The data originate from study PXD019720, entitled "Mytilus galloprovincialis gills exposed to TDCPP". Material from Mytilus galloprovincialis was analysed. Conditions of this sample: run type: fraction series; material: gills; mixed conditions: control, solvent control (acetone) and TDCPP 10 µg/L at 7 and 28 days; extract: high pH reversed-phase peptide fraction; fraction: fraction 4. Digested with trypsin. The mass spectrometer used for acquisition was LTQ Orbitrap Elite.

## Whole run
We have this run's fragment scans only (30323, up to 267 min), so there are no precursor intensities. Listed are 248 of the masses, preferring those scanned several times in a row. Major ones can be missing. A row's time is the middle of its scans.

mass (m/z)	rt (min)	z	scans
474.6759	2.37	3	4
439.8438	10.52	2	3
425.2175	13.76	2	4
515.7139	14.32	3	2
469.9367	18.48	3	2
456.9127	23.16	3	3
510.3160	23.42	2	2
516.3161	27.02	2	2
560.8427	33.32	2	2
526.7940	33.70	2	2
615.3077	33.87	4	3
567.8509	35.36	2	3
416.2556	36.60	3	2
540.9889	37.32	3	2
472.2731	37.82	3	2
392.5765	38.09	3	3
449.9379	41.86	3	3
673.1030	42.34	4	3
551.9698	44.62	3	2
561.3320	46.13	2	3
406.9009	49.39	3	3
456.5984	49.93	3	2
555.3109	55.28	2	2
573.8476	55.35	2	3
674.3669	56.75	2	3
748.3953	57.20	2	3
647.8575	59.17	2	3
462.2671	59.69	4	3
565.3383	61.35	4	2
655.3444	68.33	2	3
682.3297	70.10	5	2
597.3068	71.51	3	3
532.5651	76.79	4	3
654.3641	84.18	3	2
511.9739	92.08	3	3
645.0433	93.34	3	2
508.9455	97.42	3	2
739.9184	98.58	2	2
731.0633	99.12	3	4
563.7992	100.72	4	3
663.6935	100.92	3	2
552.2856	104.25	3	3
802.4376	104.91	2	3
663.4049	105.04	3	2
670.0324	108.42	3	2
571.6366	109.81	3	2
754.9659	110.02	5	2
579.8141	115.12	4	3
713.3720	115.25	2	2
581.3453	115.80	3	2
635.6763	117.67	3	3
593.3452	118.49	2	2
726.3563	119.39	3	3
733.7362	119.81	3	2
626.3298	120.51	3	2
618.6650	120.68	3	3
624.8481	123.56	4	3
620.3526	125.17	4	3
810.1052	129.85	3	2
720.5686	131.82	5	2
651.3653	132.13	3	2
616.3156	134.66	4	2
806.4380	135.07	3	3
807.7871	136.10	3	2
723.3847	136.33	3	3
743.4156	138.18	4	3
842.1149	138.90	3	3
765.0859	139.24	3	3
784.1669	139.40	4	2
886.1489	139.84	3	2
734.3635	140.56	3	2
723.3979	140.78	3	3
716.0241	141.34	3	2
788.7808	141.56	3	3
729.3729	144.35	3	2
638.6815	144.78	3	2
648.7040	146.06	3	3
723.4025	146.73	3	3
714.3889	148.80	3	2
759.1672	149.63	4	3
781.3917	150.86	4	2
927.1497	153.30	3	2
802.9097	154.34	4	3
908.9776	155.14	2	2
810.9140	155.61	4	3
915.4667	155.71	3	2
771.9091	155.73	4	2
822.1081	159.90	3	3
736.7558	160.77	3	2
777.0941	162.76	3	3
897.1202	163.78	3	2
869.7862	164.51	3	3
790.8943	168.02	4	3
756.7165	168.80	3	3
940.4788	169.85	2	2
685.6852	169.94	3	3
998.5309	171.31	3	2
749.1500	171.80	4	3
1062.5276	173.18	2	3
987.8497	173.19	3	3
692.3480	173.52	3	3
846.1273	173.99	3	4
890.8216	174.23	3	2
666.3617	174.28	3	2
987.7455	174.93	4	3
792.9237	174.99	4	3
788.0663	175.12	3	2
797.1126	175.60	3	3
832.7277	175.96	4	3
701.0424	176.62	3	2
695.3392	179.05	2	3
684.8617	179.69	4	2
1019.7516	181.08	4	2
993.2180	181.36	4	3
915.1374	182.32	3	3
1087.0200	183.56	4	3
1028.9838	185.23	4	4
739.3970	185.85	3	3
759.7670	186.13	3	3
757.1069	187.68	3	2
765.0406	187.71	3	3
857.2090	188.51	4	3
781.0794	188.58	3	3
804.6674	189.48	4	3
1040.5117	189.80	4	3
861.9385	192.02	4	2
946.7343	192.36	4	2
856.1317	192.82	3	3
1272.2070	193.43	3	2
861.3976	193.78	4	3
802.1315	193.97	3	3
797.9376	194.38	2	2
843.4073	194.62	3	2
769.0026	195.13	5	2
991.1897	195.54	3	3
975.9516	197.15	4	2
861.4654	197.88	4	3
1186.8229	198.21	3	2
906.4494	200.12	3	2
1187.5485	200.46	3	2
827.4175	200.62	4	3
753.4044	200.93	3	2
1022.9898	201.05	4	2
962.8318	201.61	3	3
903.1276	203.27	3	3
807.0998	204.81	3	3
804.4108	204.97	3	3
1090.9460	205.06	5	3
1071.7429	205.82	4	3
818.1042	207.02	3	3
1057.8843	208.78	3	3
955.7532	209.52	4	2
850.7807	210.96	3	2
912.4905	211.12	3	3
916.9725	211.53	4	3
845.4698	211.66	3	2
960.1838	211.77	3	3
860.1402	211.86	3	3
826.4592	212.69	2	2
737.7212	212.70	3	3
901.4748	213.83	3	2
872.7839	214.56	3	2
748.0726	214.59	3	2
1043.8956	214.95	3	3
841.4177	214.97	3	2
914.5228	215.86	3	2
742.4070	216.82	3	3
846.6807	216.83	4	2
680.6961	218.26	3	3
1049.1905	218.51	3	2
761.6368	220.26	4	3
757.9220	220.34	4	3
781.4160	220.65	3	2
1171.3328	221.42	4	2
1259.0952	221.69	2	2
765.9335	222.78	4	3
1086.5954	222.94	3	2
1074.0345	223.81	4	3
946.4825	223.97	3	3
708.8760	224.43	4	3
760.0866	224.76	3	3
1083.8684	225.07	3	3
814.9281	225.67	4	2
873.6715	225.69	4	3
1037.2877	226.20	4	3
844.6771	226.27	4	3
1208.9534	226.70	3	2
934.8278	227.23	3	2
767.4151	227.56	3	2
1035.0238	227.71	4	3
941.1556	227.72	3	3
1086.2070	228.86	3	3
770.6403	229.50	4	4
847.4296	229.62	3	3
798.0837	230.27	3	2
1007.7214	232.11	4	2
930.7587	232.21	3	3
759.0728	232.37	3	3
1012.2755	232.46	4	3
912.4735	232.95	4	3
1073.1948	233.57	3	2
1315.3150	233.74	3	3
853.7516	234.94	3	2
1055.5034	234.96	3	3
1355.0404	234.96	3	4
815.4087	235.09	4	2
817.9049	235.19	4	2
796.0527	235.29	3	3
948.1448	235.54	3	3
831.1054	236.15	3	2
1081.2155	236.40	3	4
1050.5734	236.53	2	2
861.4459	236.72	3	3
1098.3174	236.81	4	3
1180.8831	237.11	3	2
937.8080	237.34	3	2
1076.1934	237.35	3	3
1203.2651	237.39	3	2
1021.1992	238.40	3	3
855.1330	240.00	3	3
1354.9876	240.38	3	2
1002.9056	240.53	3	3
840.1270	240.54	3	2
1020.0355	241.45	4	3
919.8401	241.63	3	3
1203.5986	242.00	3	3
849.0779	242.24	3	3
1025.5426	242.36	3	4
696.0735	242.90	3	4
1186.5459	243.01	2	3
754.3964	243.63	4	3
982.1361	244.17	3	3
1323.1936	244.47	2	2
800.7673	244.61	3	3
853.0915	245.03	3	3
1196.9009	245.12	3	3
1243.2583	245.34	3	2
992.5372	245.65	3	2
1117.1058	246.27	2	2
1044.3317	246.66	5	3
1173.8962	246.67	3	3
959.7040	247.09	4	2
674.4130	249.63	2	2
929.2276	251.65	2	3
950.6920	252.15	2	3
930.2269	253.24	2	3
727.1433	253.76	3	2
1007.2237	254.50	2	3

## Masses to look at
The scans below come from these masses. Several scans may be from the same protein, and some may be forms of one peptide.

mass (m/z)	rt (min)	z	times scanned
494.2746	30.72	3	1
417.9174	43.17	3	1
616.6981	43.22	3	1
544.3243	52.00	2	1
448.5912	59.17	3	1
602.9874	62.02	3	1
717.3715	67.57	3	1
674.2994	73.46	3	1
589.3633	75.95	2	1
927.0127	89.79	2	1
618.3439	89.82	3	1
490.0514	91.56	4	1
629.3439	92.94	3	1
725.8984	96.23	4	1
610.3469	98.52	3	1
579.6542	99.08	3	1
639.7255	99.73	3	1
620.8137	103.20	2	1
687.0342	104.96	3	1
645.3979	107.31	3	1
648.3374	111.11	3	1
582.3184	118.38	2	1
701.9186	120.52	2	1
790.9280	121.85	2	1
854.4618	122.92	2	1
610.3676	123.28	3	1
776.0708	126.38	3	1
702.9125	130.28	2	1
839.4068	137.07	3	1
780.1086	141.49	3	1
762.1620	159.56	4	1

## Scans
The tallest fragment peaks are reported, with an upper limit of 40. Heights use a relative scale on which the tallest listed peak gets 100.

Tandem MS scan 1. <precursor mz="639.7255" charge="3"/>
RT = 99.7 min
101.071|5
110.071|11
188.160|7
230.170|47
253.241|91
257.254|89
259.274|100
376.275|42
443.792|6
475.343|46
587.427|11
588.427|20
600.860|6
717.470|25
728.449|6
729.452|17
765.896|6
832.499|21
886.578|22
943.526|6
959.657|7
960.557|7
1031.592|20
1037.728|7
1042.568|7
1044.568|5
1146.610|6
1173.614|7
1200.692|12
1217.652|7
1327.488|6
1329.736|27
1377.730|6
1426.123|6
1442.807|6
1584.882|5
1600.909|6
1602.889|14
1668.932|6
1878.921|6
Fragment ions: {"230.17": "intact tag", "475.34": "y2", "376.28": "y1", "1329.74": "b8", "717.47": "y4", "886.58": "b4", "832.50": "y5", "588.43": "y3", "1031.59": "y7", "1200.69": "b7", "587.43": "b1", "1217.65": "y9", "960.56": "y6", "1442.81": "b9", "1146.61": "y8", "443.79": "b4(2+)", "600.86": "b7(2+)", "943.53": "y6-NH3", "101.07": "immonium Q"}
First choice: [TMT6plex]-K[TMT6plex]LADAQDEIVK[TMT6plex] (confidence 99%)

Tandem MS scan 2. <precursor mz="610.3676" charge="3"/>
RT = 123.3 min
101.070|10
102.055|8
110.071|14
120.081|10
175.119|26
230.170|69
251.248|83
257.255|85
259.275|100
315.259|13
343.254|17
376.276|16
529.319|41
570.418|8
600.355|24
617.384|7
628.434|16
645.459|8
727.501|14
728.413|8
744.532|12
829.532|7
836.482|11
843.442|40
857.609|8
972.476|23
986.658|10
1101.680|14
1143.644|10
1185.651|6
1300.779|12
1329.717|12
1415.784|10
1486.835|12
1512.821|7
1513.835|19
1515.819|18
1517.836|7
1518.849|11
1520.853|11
Fragment ions: {"230.17": "intact tag", "529.32": "b3", "843.44": "b6", "175.12": "y1", "600.36": "b4", "972.48": "b7", "343.25": "b1", "628.43": "y3-NH3", "727.50": "y4-NH3", "1101.68": "y7", "315.26": "a1", "1486.84": "y11", "744.53": "y4", "1300.78": "y9", "986.66": "y6", "101.07": "immonium Q", "645.46": "y3", "102.06": "immonium E", "857.61": "y5", "728.41": "b5", "570.42": "int. IVK[TMT6plex]"}
First choice: [TMT6plex]-LADAQDEIVK[TMT6plex]LR (confidence 99%)

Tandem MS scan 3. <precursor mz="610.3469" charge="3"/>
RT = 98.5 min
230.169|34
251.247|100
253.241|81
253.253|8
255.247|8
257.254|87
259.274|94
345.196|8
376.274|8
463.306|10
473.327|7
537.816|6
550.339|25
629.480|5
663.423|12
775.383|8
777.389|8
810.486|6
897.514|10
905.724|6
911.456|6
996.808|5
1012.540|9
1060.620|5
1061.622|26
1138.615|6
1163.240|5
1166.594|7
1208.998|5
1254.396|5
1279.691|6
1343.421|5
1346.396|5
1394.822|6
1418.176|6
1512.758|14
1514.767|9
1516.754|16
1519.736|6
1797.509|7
Fragment ions: {"230.17": "intact tag", "550.34": "y3", "663.42": "y4", "897.51": "y6", "463.31": "y2", "1012.54": "y7", "345.20": "b1", "376.27": "y1", "1166.59": "b6", "810.49": "y5", "1138.62": "a6", "1279.69": "b7"}
First choice: [TMT6plex]-DK[TMT6plex]DDSFLSSK[TMT6plex] (confidence 90%)

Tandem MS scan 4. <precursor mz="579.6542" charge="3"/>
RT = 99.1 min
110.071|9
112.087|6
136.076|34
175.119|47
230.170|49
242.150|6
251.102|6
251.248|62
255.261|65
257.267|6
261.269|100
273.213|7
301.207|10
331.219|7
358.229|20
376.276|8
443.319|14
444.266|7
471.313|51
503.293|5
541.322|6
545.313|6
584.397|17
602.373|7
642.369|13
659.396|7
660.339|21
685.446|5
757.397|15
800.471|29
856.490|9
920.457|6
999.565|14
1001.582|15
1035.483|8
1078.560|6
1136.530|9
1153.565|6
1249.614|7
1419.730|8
Fragment ions: {"471.31": "b3", "230.17": "intact tag", "175.12": "y1", "136.08": "immonium Y", "800.47": "b6", "358.23": "b2", "584.40": "b4", "757.40": "y6-NH3", "443.32": "a3", "642.37": "y5-NH3", "301.21": "b1", "1136.53": "y9-NH3", "1035.48": "y8-NH3", "1419.73": "y12-NH3", "659.40": "y5", "331.22": "y2", "1249.61": "y10-NH3", "273.21": "a1", "920.46": "y7-NH3", "112.09": "immonium R-NH3", "541.32": "y4-NH3", "1078.56": "b8", "1153.57": "y9", "685.45": "b5"}
First choice: [TMT6plex]-AGLLTDYDTQVRR (confidence 99%)

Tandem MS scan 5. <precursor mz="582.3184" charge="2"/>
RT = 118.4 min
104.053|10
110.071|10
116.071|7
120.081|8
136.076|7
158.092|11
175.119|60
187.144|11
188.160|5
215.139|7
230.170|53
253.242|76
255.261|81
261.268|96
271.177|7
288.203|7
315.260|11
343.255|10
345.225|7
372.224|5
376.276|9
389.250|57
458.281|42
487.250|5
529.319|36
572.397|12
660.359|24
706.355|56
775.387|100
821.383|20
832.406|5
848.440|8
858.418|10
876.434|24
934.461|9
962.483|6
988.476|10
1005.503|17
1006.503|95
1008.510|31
Fragment ions: {"775.39": "b5", "175.12": "y1", "389.25": "y3", "706.36": "y6", "230.17": "intact tag", "458.28": "b2", "529.32": "b3", "876.43": "b6", "660.36": "b4", "821.38": "y7", "158.09": "y1-NH3", "187.14": "int. TL-CO", "315.26": "a1", "343.26": "b1", "858.42": "b6-H2O", "104.05": "immonium M", "848.44": "a6", "271.18": "y2-NH3", "215.14": "int. TL", "288.20": "y2", "372.22": "y3-NH3", "487.25": "y4-NH3"}
First choice: [TMT6plex]-LDAMDTLR (confidence 99%)

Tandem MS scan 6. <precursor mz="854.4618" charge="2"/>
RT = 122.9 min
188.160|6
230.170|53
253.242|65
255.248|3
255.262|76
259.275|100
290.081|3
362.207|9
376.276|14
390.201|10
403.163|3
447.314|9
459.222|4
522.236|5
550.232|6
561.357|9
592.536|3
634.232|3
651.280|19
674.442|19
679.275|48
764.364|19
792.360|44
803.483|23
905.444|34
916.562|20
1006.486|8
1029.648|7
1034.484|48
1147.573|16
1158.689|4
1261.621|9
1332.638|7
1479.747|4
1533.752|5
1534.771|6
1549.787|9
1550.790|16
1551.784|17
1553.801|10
Fragment ions: {"230.17": "intact tag", "679.28": "b3", "1034.48": "b6", "792.36": "b4", "905.44": "b5", "803.48": "y5", "916.56": "y6", "764.36": "a4", "651.28": "a3", "674.44": "y4", "1147.57": "b7", "376.28": "y1", "390.20": "b1", "561.36": "y3", "447.31": "y2", "362.21": "a1", "1261.62": "b8", "1006.49": "a6", "1029.65": "y7", "1332.64": "b9", "550.23": "b2", "522.24": "a2", "1158.69": "y8", "290.08": "int. C[Carbamidomethyl]E", "403.16": "int. C[Carbamidomethyl]EI"}
First choice: [TMT6plex]-C[Carbamidomethyl]C[Carbamidomethyl]EIIELNAK[TMT6plex] (confidence 99%)

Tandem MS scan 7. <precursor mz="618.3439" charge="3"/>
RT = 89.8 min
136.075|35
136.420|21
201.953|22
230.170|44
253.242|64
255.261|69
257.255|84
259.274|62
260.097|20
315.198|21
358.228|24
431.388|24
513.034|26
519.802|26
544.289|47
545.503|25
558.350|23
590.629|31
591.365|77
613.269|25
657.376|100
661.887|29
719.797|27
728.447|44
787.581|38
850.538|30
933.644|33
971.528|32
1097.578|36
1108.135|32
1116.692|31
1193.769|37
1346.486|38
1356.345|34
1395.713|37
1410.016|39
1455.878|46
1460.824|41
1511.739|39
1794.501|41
Fragment ions: {"657.38": "b4", "591.37": "y3", "544.29": "b3", "230.17": "intact tag", "1097.58": "y8", "136.08": "immonium Y", "971.53": "b8", "358.23": "b1"}
First choice: [TMT6plex]-QEGLVTGGQYNTK[TMT6plex] (confidence 99%)

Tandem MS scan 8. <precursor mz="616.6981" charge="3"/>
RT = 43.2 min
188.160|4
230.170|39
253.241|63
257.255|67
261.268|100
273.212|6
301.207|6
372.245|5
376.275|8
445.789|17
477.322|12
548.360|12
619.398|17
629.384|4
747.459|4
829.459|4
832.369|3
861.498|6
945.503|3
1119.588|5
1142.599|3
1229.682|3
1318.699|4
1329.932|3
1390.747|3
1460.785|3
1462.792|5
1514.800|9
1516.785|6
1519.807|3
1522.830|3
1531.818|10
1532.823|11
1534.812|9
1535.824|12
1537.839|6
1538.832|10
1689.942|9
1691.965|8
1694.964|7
Fragment ions: {"230.17": "intact tag", "619.40": "y4", "548.36": "y3", "477.32": "y2", "376.28": "y1", "273.21": "a1", "301.21": "b1", "861.50": "y6", "372.25": "b2", "1119.59": "y8", "747.46": "y5", "1229.68": "b7"}
First choice: [TMT6plex]-AAK[TMT6plex]EENQAATK[TMT6plex] (confidence 99%)

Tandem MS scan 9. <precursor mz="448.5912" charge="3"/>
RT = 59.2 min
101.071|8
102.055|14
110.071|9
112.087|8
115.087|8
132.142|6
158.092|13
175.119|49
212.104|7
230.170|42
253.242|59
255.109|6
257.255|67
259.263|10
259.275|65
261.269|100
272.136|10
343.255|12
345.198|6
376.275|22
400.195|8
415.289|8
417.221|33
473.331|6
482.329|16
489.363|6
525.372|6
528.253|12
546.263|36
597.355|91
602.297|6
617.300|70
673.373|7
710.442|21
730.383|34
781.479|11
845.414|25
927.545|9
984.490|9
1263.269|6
Fragment ions: {"597.36": "b3-NH3", "617.30": "y5", "175.12": "y1", "230.17": "intact tag", "546.26": "y4", "730.38": "y6", "417.22": "y3", "845.41": "y7", "710.44": "b4-NH3", "482.33": "b2-NH3", "102.06": "immonium E", "158.09": "y1-NH3", "528.25": "y4-H2O", "343.26": "b1", "781.48": "b5-NH3", "272.14": "y2-NH3", "927.55": "b6", "984.49": "y8-NH3", "112.09": "immonium R-NH3", "400.20": "y3-NH3", "101.07": "immonium Q"}
First choice: [TMT6plex]-LRDLAEQNR (confidence 99%)

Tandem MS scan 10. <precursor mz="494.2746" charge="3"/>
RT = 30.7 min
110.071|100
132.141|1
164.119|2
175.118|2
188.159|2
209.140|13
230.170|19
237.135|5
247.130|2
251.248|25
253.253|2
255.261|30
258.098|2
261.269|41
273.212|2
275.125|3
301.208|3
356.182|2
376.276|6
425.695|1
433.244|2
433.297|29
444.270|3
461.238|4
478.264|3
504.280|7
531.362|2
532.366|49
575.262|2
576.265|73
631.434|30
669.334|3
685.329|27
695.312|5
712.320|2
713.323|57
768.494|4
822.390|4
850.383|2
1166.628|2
Fragment ions: {"110.07": "immonium H", "576.27": "b3", "713.32": "b4", "532.37": "y3", "631.43": "y4", "433.30": "y2", "685.33": "a4", "230.17": "intact tag", "209.14": "int. HV-CO", "376.28": "y1", "237.14": "int. HV", "695.31": "b4-H2O", "822.39": "a5", "768.49": "y5", "461.24": "b2", "301.21": "b1", "275.13": "int. HH", "247.13": "int. HH-CO", "273.21": "a1", "850.38": "b5", "433.24": "a2", "425.70": "b5(2+)"}
First choice: [TMT6plex]-AC[Carbamidomethyl]DHHVVGK[TMT6plex] (confidence 99%)

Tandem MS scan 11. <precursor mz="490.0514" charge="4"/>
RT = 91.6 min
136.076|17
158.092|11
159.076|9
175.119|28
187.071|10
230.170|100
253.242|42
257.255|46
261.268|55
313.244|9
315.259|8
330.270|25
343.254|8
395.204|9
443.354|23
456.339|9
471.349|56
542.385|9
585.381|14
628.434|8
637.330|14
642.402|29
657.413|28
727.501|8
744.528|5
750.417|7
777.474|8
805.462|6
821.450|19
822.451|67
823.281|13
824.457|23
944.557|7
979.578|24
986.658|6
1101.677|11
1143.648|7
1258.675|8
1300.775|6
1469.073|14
Compared with scan 2, the neutral mass is about 128.10 Da heavier. Shared peaks include that scan's y1, y4, y6, y7 and y9. Moved by the same mass: that scan's b1 to 471.35 (b2 here), b3 to 657.41 (b4 here).
Fragment ions: {"230.17": "intact tag", "471.35": "b2", "175.12": "y1", "657.41": "b4", "330.27": "a1", "443.35": "a2", "158.09": "y1-NH3", "1101.68": "y7", "542.39": "b3", "628.43": "y3-NH3", "727.50": "y4-NH3", "986.66": "y6", "1300.78": "y9", "744.53": "y4"}
First choice: K[TMT6plex]LADAQDEIVK[TMT6plex]LR (confidence 85%) / [TMT6plex]-KLADAQDEIVK[TMT6plex]LR (confidence 10%)

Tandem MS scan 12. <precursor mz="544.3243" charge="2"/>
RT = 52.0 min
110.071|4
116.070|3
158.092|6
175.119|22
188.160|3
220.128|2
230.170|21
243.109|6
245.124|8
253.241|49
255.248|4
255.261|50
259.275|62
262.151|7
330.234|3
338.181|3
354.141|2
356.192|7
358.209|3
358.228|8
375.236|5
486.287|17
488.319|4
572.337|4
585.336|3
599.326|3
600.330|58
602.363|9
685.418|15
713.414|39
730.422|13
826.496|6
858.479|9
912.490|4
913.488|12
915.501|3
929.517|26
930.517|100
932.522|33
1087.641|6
Fragment ions: {"600.33": "b3", "713.41": "b4", "175.12": "y1", "230.17": "intact tag", "486.29": "b2", "685.42": "a4", "730.42": "y6", "602.36": "y5", "358.23": "b1", "245.12": "y2-NH3", "262.15": "y2", "356.19": "int. QNL", "1087.64": "p", "826.50": "b5", "158.09": "y1-NH3", "375.24": "y3", "572.34": "a3", "488.32": "y4", "330.23": "a1", "585.34": "y5-NH3", "358.21": "y3-NH3"}
First choice: [TMT6plex]-QQNLISR (confidence 99%)

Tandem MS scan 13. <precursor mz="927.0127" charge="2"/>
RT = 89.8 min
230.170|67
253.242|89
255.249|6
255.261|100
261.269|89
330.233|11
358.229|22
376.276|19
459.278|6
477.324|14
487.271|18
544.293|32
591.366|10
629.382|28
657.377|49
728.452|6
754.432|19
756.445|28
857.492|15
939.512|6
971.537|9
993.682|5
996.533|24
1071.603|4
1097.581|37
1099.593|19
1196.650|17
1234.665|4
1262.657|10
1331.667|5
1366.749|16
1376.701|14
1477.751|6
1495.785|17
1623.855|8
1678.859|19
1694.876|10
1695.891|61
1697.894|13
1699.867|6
Same neutral mass as scan 7, at another charge and at about the same time. Shared peaks include scan 7's b1, b3, b4, b8, y3 and y8.
Fragment ions: {"230.17": "intact tag", "657.38": "b4", "1097.58": "y8", "544.29": "b3", "756.45": "b5", "629.38": "a4", "996.53": "y7", "358.23": "b1", "1099.59": "b9", "754.43": "y4", "376.28": "y1", "487.27": "b2", "1196.65": "y9", "1495.79": "y12", "1366.75": "y11", "857.49": "b6", "477.32": "y2", "1376.70": "b11", "330.23": "a1", "591.37": "y3", "1262.66": "b10", "971.54": "b8", "459.28": "a2", "728.45": "a5", "1477.75": "b12", "939.51": "y6", "1071.60": "a9", "1234.67": "a10"}
First choice: [TMT6plex]-QEGLVTGGQYNTK[TMT6plex] (confidence 99%)

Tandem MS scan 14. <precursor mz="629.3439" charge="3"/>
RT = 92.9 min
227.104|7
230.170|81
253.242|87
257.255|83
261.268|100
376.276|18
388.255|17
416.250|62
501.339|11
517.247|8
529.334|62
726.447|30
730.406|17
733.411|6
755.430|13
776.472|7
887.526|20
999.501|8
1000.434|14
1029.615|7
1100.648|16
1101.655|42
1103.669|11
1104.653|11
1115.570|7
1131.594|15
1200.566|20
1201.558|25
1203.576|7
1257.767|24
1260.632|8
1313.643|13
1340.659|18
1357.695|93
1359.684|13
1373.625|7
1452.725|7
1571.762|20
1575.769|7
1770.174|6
Fragment ions: {"1357.70": "y10", "230.17": "intact tag", "529.33": "b2", "416.25": "b1", "726.45": "y4-NH3", "887.53": "y6", "1340.66": "y10-NH3", "376.28": "y1", "388.26": "a1", "1131.59": "y8", "755.43": "b4", "501.34": "a2", "999.50": "b6", "1260.63": "y9"}
First choice: [TMT6plex]-WIPEEDGSPNRK[TMT6plex] (confidence 99%)

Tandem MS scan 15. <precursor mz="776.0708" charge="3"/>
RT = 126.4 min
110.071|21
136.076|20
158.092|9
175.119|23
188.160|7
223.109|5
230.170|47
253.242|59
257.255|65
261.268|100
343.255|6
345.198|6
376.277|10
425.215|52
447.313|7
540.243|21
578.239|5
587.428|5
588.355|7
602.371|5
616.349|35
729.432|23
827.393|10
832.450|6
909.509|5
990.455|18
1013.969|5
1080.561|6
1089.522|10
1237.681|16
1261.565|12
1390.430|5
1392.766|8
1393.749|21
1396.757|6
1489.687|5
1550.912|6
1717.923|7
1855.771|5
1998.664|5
Fragment ions: {"425.22": "y3", "230.17": "intact tag", "175.12": "y1", "540.24": "y4", "136.08": "immonium Y", "990.46": "y8", "1237.68": "b7", "1261.57": "y11", "827.39": "y7", "1089.52": "y9", "158.09": "y1-NH3", "1489.69": "y13", "587.43": "b1"}
First choice: [TMT6plex]-K[TMT6plex]SYLDGDVYSSLN[Deamidated]SYR (confidence 99%)

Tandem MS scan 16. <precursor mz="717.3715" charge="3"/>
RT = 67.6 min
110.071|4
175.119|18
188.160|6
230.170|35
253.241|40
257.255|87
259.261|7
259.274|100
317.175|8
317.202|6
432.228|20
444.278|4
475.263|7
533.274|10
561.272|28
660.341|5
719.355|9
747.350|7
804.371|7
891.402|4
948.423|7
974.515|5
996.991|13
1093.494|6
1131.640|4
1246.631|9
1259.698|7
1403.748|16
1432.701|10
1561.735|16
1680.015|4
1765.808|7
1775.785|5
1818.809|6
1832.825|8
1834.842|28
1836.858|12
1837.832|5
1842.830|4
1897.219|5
Fragment ions: {"230.17": "intact tag", "561.27": "b3", "432.23": "b2", "175.12": "y1", "1403.75": "y15", "533.27": "a3", "719.36": "a4", "1259.70": "y13", "948.42": "b7", "747.35": "b4", "804.37": "b5", "475.26": "y5", "317.20": "b1", "660.34": "y8", "891.40": "b6", "1131.64": "y11"}
First choice: [TMT6plex]-SDEWGSGAGK[TMT6plex]GGGAGGSVR (confidence 99%)

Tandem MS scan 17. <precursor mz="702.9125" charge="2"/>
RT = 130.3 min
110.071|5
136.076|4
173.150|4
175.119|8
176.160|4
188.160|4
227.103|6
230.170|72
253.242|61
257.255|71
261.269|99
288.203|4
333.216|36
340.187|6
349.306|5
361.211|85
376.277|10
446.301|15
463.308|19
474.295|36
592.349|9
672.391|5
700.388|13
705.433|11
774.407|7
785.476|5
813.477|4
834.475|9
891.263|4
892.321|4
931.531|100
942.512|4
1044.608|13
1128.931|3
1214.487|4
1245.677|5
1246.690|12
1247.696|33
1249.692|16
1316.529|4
Fragment ions: {"931.53": "y6", "361.21": "b1", "230.17": "intact tag", "474.30": "b2", "333.22": "a1", "463.31": "y2", "446.30": "a2", "700.39": "b4", "1044.61": "y7", "705.43": "y4", "376.28": "y1", "834.48": "y5", "592.35": "y3", "340.19": "int. IPE", "227.10": "int. PE", "785.48": "a5", "672.39": "a4", "942.51": "b6", "813.48": "b5"}
First choice: [TMT6plex]-MIPELESK[TMT6plex] (confidence 99%)

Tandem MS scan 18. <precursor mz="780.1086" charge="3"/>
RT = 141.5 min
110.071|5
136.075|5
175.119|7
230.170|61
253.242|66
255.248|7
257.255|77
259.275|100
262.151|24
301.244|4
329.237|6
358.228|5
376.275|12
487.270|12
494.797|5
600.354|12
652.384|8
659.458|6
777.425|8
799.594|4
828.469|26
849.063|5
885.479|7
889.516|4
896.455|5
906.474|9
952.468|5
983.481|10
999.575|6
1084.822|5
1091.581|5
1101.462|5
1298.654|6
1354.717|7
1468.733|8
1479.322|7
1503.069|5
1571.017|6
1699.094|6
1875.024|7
Fragment ions: {"230.17": "intact tag", "828.47": "b5", "487.27": "b2", "600.35": "b3", "376.28": "y1", "983.48": "y6", "652.38": "y3", "885.48": "b6", "358.23": "b1", "896.46": "y5"}
First choice: [TMT6plex]-QELIDGIK[TMT6plex]SDEEFK[TMT6plex] (confidence 99%)

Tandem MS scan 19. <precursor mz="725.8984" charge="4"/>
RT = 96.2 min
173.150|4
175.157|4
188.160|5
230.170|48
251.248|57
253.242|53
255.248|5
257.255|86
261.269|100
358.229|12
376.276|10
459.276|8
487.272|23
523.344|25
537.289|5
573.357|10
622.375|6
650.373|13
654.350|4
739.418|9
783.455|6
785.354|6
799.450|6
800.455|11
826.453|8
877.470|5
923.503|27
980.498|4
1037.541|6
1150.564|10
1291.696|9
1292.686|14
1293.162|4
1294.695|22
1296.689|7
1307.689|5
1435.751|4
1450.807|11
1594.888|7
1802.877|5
Fragment ions: {"230.17": "intact tag", "923.50": "y6", "523.34": "y2", "487.27": "b2", "358.23": "b1", "376.28": "y1", "739.42": "y4", "826.45": "y5", "459.28": "a2", "1037.54": "y7", "1307.69": "y9", "654.35": "y9(2+)", "980.50": "y15(2+)"}
First choice: [TMT6plex]-QEPK[TMT6plex]PETPLDNRNPSTDFK[TMT6plex] (confidence 99%)

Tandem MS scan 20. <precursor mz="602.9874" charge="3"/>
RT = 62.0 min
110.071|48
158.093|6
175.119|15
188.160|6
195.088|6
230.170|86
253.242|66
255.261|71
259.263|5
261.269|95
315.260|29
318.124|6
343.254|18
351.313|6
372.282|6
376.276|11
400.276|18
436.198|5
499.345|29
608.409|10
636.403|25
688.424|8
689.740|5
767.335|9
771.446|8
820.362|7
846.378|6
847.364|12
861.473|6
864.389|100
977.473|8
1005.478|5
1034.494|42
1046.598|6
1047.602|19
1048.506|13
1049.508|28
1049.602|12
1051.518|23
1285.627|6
Fragment ions: {"864.39": "y7", "230.17": "intact tag", "110.07": "immonium H", "1034.49": "y9", "499.35": "b3", "636.40": "b4", "400.28": "b2", "175.12": "y1", "847.36": "y7-NH3", "608.41": "a4", "977.47": "y8", "372.28": "a2", "158.09": "y1-NH3", "846.38": "y7-H2O"}
First choice: [TMT6plex]-GLVHHGIVENMESR (confidence 98%)

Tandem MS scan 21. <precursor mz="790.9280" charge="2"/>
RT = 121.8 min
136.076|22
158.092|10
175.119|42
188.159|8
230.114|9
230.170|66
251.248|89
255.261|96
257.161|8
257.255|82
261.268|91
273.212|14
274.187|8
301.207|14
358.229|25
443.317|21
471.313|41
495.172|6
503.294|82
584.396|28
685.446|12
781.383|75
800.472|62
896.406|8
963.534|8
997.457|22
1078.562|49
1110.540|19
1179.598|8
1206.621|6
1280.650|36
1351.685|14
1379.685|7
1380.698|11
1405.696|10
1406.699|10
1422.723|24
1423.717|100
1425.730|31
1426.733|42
Against scan 4, this peptide measures about 156.10 Da lighter. The peaks in common include scan 4's b1, b2, b3, b4, b5, b6, b8 and y1. Moved by the same mass: scan 4's y5 to 503.29 (y4 here), y9 to 997.46 (y8 here).
Fragment ions: {"503.29": "y4", "781.38": "y6", "230.17": "intact tag", "800.47": "b6", "1078.56": "b8", "175.12": "y1", "471.31": "b3", "1280.65": "y11", "584.40": "b4", "358.23": "b2", "997.46": "y8", "136.08": "immonium Y", "443.32": "a3", "1110.54": "y9", "273.21": "a1", "301.21": "b1", "685.45": "b5", "158.09": "y1-NH3", "230.11": "int. TQ", "963.53": "b7", "257.16": "y2-NH3", "274.19": "y2", "896.41": "y7", "495.17": "int. TDYD"}
First choice: [TMT6plex]-AGLLTDYDTQVR (confidence 99%)

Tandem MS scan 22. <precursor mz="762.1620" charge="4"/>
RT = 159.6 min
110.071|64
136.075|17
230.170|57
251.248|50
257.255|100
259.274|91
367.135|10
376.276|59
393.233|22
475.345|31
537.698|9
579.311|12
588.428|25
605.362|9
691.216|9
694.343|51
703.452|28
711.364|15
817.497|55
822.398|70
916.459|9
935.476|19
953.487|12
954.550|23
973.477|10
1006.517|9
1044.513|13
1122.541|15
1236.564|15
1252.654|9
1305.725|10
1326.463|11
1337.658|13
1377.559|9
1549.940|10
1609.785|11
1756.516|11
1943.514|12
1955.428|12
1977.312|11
Fragment ions: {"822.40": "b4", "110.07": "immonium H", "376.28": "y1", "230.17": "intact tag", "817.50": "y5", "694.34": "b3", "475.35": "y2", "703.45": "y4", "588.43": "y3", "954.55": "y6", "393.23": "b1", "935.48": "b5", "136.08": "immonium Y", "1236.56": "b8", "579.31": "b2", "367.14": "int. HND", "1006.52": "b6"}
First choice: [TMT6plex]-YWDQLADDEK[TMT6plex]QQLHNDLVK[TMT6plex] (confidence 99%)

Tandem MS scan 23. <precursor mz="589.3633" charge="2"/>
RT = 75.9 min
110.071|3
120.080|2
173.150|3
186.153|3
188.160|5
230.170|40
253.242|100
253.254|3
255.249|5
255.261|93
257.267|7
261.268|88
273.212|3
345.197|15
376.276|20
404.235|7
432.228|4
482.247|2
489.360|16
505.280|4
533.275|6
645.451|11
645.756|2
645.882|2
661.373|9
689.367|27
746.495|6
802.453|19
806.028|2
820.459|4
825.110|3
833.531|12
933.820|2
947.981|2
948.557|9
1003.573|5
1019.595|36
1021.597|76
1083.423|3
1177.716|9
Fragment ions: no assignments
First choice: not identified

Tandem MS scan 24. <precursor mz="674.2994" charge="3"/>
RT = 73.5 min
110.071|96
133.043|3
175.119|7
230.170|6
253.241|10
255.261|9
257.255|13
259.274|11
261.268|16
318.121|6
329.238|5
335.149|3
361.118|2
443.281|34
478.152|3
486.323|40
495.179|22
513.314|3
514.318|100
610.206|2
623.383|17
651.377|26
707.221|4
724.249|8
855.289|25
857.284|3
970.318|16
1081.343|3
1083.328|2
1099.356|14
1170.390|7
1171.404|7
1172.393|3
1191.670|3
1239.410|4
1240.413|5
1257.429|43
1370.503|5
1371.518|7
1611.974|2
Fragment ions: {"514.32": "b3", "110.07": "immonium H", "1257.43": "y10", "486.32": "a3", "443.28": "b2", "651.38": "b4", "855.29": "y6", "495.18": "y3", "623.38": "a4", "970.32": "y7", "1099.36": "y8", "724.25": "y5", "175.12": "y1", "1371.52": "y11 M+1", "1170.39": "y9", "230.17": "intact tag", "318.12": "y2-NH3", "329.24": "b1", "1240.41": "y10-H2O M+1", "1370.50": "y11", "1239.41": "y10-H2O", "707.22": "y5-NH3", "133.04": "immonium C(cam)", "1081.34": "y8-H2O", "478.15": "y3-NH3", "335.15": "y2", "361.12": "int. DMN", "610.21": "y4"}
First choice: [TMT6plex]-VNAHLSAEDMNDC[Carbamidomethyl]C[Carbamidomethyl]R (confidence 99%)

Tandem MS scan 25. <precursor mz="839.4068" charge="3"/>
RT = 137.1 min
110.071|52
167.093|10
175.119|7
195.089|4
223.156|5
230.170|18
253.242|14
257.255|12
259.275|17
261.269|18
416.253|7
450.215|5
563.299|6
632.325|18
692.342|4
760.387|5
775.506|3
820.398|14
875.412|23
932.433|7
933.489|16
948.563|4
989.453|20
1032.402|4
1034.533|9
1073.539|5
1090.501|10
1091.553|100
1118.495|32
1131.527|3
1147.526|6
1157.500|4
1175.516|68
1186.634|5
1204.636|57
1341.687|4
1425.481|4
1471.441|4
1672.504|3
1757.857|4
Fragment ions: {"1091.55": "y10", "1175.52": "b9", "1204.64": "y11", "110.07": "immonium H", "1118.50": "b8", "875.41": "b5", "989.45": "b7", "632.33": "b3", "230.17": "intact tag", "933.49": "y8", "820.40": "y7", "1090.50": "a8", "167.09": "int. GH-CO", "1034.53": "y9", "175.12": "y1", "416.25": "b1", "932.43": "b6", "1147.53": "a9", "563.30": "y5", "760.39": "b4", "1186.63": "y11-H2O", "450.22": "y4", "1073.54": "y10-H2O", "1157.50": "b9-H2O", "1341.69": "y12", "692.34": "y6", "195.09": "int. GH"}
First choice: [TMT6plex]-WTDQDGGEGHLGTIQEISGMR (confidence 99%)

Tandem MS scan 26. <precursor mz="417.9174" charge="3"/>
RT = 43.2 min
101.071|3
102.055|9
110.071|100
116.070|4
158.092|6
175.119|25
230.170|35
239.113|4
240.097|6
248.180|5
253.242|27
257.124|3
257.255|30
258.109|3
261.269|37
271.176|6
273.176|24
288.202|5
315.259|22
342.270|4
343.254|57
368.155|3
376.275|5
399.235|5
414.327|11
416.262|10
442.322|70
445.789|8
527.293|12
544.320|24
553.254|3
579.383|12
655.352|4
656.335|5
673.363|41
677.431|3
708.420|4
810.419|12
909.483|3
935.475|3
Fragment ions: {"110.07": "immonium H", "442.32": "b2", "343.25": "b1", "673.36": "y5", "230.17": "intact tag", "175.12": "y1", "544.32": "y4", "315.26": "a1", "527.29": "y4-NH3", "810.42": "y6", "579.38": "b3", "414.33": "a2", "416.26": "y3", "102.06": "immonium E", "158.09": "y1-NH3", "240.10": "int. EQ-H2O", "271.18": "y2-NH3", "288.20": "y2", "656.34": "y5-NH3", "399.24": "y3-NH3", "655.35": "y5-H2O", "708.42": "b4", "101.07": "immonium Q", "258.11": "int. EQ", "257.12": "int. QQ", "909.48": "y7"}
First choice: [TMT6plex]-IVHEQQIR (confidence 99%)

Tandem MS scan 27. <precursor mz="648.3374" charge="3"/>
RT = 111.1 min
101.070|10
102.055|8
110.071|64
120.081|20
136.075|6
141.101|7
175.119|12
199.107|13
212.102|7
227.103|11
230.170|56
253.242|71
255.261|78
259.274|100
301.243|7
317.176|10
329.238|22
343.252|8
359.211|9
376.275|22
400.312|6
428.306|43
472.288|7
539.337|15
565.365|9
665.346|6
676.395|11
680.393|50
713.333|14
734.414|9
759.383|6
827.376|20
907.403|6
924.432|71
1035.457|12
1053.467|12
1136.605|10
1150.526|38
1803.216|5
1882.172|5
Fragment ions: {"924.43": "y7", "110.07": "immonium H", "230.17": "intact tag", "680.39": "b4", "428.31": "b2", "1150.53": "y9", "329.24": "b1", "120.08": "immonium F", "827.38": "y6", "713.33": "y5", "199.11": "int. PE-CO", "1035.46": "y8-H2O", "175.12": "y1", "1053.47": "y8", "227.10": "int. PE", "565.37": "b3", "102.06": "immonium E", "212.10": "int. PN", "301.24": "a1", "136.08": "immonium Y", "907.40": "y7-NH3", "400.31": "a2"}
First choice: [TMT6plex]-VVHDLPEPNYNNFR (confidence 99%)

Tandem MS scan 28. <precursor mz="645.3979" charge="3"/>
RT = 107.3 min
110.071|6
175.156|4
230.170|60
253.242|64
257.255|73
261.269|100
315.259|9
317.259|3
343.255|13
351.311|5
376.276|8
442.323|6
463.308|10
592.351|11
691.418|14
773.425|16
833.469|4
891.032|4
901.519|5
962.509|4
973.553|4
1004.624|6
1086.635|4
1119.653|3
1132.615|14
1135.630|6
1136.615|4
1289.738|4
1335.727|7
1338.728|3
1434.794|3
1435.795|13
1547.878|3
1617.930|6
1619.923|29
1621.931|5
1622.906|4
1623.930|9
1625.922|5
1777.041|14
Fragment ions: {"230.17": "intact tag", "773.43": "b5", "691.42": "y4", "343.26": "b1", "592.35": "y3", "463.31": "y2", "315.26": "a1", "376.28": "y1", "442.32": "b2"}
First choice: [TMT6plex]-IVSEDK[TMT6plex]IVESK[TMT6plex] (confidence 99%)

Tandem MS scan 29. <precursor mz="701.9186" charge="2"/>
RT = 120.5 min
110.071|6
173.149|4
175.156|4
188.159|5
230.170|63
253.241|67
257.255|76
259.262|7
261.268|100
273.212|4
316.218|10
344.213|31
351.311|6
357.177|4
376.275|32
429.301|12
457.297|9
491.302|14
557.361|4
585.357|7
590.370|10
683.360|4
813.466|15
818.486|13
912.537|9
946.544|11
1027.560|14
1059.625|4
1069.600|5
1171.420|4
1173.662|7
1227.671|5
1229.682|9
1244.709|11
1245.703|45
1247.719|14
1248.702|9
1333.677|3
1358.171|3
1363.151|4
Fragment ions: {"230.17": "intact tag", "376.28": "y1", "344.21": "b1", "813.47": "b5", "491.30": "y2", "1027.56": "b7", "818.49": "y5", "429.30": "a2", "946.54": "y6", "590.37": "y3", "316.22": "a1", "457.30": "b2", "912.54": "b6", "585.36": "b3", "357.18": "int. IQD", "1059.63": "y7", "683.36": "b4-NH3", "557.36": "a3"}
First choice: [TMT6plex]-NIQDIVDK[TMT6plex] (confidence 99%)

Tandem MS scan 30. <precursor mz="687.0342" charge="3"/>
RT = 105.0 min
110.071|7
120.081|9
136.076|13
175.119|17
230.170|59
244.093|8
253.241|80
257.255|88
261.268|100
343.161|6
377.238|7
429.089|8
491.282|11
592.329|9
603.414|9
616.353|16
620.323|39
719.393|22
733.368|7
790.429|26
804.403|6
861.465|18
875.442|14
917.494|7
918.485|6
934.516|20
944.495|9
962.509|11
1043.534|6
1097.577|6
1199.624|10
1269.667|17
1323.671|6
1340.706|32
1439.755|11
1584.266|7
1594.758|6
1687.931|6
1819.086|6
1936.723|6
Fragment ions: {"230.17": "intact tag", "620.32": "b3", "1340.71": "y10", "790.43": "b5", "719.39": "b4", "934.52": "y6", "861.47": "b6", "1269.67": "y9", "175.12": "y1", "136.08": "immonium Y", "962.51": "b7", "491.28": "b2", "603.41": "y3", "592.33": "a3", "944.50": "b7-H2O", "120.08": "immonium F", "917.49": "y6-NH3", "377.24": "b1", "343.16": "int. NEV", "1097.58": "y7", "1323.67": "y10-NH3"}
First choice: [TMT6plex]-FNEVAATYSEDK[TMT6plex]AR (confidence 99%)

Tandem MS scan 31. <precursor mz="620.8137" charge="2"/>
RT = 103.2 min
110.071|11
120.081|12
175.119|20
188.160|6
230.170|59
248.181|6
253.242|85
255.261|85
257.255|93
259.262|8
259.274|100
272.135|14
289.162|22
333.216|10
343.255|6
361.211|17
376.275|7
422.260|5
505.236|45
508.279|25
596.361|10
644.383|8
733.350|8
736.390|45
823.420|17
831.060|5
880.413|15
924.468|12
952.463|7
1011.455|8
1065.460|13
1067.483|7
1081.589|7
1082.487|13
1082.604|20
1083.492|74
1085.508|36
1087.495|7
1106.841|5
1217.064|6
Fragment ions: {"230.17": "intact tag", "505.24": "y4", "736.39": "b4", "508.28": "b2", "289.16": "y2", "175.12": "y1", "823.42": "b5", "361.21": "b1", "880.41": "y7", "272.14": "y2-NH3", "120.08": "immonium F", "924.47": "a6", "333.22": "a1", "733.35": "y6", "952.46": "b6"}
First choice: [TMT6plex]-MFLDSENR (confidence 99%)

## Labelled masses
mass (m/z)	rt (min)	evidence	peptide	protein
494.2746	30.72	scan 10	[TMT6plex]-AC[Carbamidomethyl]DHHVVGK[TMT6plex]	Cathepsin B-like cysteine proteinase (A0A8B6DHE3)
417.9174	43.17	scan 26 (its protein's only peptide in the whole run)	[TMT6plex]-IVHEQQIR	Dynein heavy chain 2, cytosolic (A0A8B6GVD5) (rests on one peptide)
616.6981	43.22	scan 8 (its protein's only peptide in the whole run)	[TMT6plex]-AAK[TMT6plex]EENQAATK[TMT6plex]	Doublecortin domain-containing protein (A0A8B6FSL6) (rests on one peptide)
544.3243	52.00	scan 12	[TMT6plex]-QQNLISR	Mitochondria-eating protein (A0A8B6E8G2)
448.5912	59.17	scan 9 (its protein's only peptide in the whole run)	[TMT6plex]-LRDLAEQNR	VWFA domain-containing protein (A0A8B6CSF4) (rests on one peptide)
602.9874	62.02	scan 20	[TMT6plex]-GLVHHGIVENMESR	UDP-N-acetylglucosamine diphosphorylase (A0A8B6DNN5)
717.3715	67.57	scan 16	[TMT6plex]-SDEWGSGAGK[TMT6plex]GGGAGGSVR	ATP synthase F1 subunit epsilon (A0A8B6EGJ2)
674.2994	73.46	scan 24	[TMT6plex]-VNAHLSAEDMNDC[Carbamidomethyl]C[Carbamidomethyl]R	Cathepsin B-like cysteine proteinase (A0A8B6DHE3)
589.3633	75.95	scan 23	unknown	-
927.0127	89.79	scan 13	[TMT6plex]-QEGLVTGGQYNTK[TMT6plex]	Cathepsin B-like cysteine proteinase (A0A8B6DHE3)
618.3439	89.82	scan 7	[TMT6plex]-QEGLVTGGQYNTK[TMT6plex]	Cathepsin B-like cysteine proteinase (A0A8B6DHE3)
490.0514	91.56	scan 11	K[TMT6plex]LADAQDEIVK[TMT6plex]LR (site uncertain)	a variant or close relative of Mitochondria-eating protein (A0A8B6E8G2)
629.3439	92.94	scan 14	[TMT6plex]-WIPEEDGSPNRK[TMT6plex]	Adducin (A0A8B6HF54)
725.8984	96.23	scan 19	[TMT6plex]-QEPK[TMT6plex]PETPLDNRNPSTDFK[TMT6plex]	RING-type E3 ubiquitin transferase (A0A8B6CCB1)
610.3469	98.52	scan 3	[TMT6plex]-DK[TMT6plex]DDSFLSSK[TMT6plex]	Mitochondria-eating protein (A0A8B6E8G2)
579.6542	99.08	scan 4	[TMT6plex]-AGLLTDYDTQVRR	Mitochondria-eating protein (A0A8B6E8G2)
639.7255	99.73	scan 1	[TMT6plex]-K[TMT6plex]LADAQDEIVK[TMT6plex]	a variant or close relative of Mitochondria-eating protein (A0A8B6E8G2)
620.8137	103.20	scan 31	[TMT6plex]-MFLDSENR	Mitochondria-eating protein (A0A8B6E8G2)
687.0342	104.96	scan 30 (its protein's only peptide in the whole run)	[TMT6plex]-FNEVAATYSEDK[TMT6plex]AR	Peptidyl-prolyl cis-trans isomerase (A0A8B6GFX5) (rests on one peptide)
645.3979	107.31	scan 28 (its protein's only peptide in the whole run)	[TMT6plex]-IVSEDK[TMT6plex]IVESK[TMT6plex]	Dynein heavy chain 1, cytosolic (A0A8B6BSM2) (rests on one peptide)
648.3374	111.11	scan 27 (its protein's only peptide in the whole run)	[TMT6plex]-VVHDLPEPNYNNFR	Rho GTPase-activating protein 17/44 (A0A8B6CSD0) (rests on one peptide)
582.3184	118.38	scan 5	[TMT6plex]-LDAMDTLR	Mitochondria-eating protein (A0A8B6E8G2)
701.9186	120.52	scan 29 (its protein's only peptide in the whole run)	[TMT6plex]-NIQDIVDK[TMT6plex]	Fragile X mental retardation protein (A0A8B6G7G7) (rests on one peptide)
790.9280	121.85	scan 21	[TMT6plex]-AGLLTDYDTQVR	Mitochondria-eating protein (A0A8B6E8G2)
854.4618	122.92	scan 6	[TMT6plex]-C[Carbamidomethyl]C[Carbamidomethyl]EIIELNAK[TMT6plex]	Mitochondria-eating protein (A0A8B6E8G2)
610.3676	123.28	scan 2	[TMT6plex]-LADAQDEIVK[TMT6plex]LR	Mitochondria-eating protein (A0A8B6E8G2)
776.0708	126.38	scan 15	[TMT6plex]-K[TMT6plex]SYLDGDVYSSLN[Deamidated]SYR	Mitochondria-eating protein (A0A8B6E8G2)
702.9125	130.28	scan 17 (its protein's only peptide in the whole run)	[TMT6plex]-MIPELESK[TMT6plex]	Lysyl-tRNA synthetase, class II (A0A8B6DHK3) (rests on one peptide)
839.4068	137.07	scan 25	[TMT6plex]-WTDQDGGEGHLGTIQEISGMR	RING-type E3 ubiquitin transferase (A0A8B6CCB1)
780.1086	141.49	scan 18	[TMT6plex]-QELIDGIK[TMT6plex]SDEEFK[TMT6plex]	Sulfhydryl light chain (A0A8B6BHU6)
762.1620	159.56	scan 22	[TMT6plex]-YWDQLADDEK[TMT6plex]QQLHNDLVK[TMT6plex]	UDP-N-acetylglucosamine diphosphorylase (A0A8B6DNN5)

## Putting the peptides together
- Scans 1, 2, 3, 4, 5, 6, 11, 12, 15, 21 and 31: 11 peptides of Mitochondria-eating protein (MGAL_10B062351, A0A8B6E8G2) or of its close relatives.
- Scans 7, 10, 13 and 24: 3 peptides of Cathepsin B-like cysteine proteinase (MGAL_10B076451, A0A8B6DHE3). These scans cover residues 133-147, 167-179 and 189-197 of its 337 residues.
- Scans 19 and 25: 2 peptides of RING-type E3 ubiquitin transferase (MGAL_10B063918, A0A8B6CCB1). These scans cover residues 465-485 and 883-901 of its 1340 residues.
- Scans 20 and 22: 2 peptides of UDP-N-acetylglucosamine diphosphorylase (MGAL_10B049153, A0A8B6DNN5). These scans cover residues 21-39 and 228-241 of its 519 residues.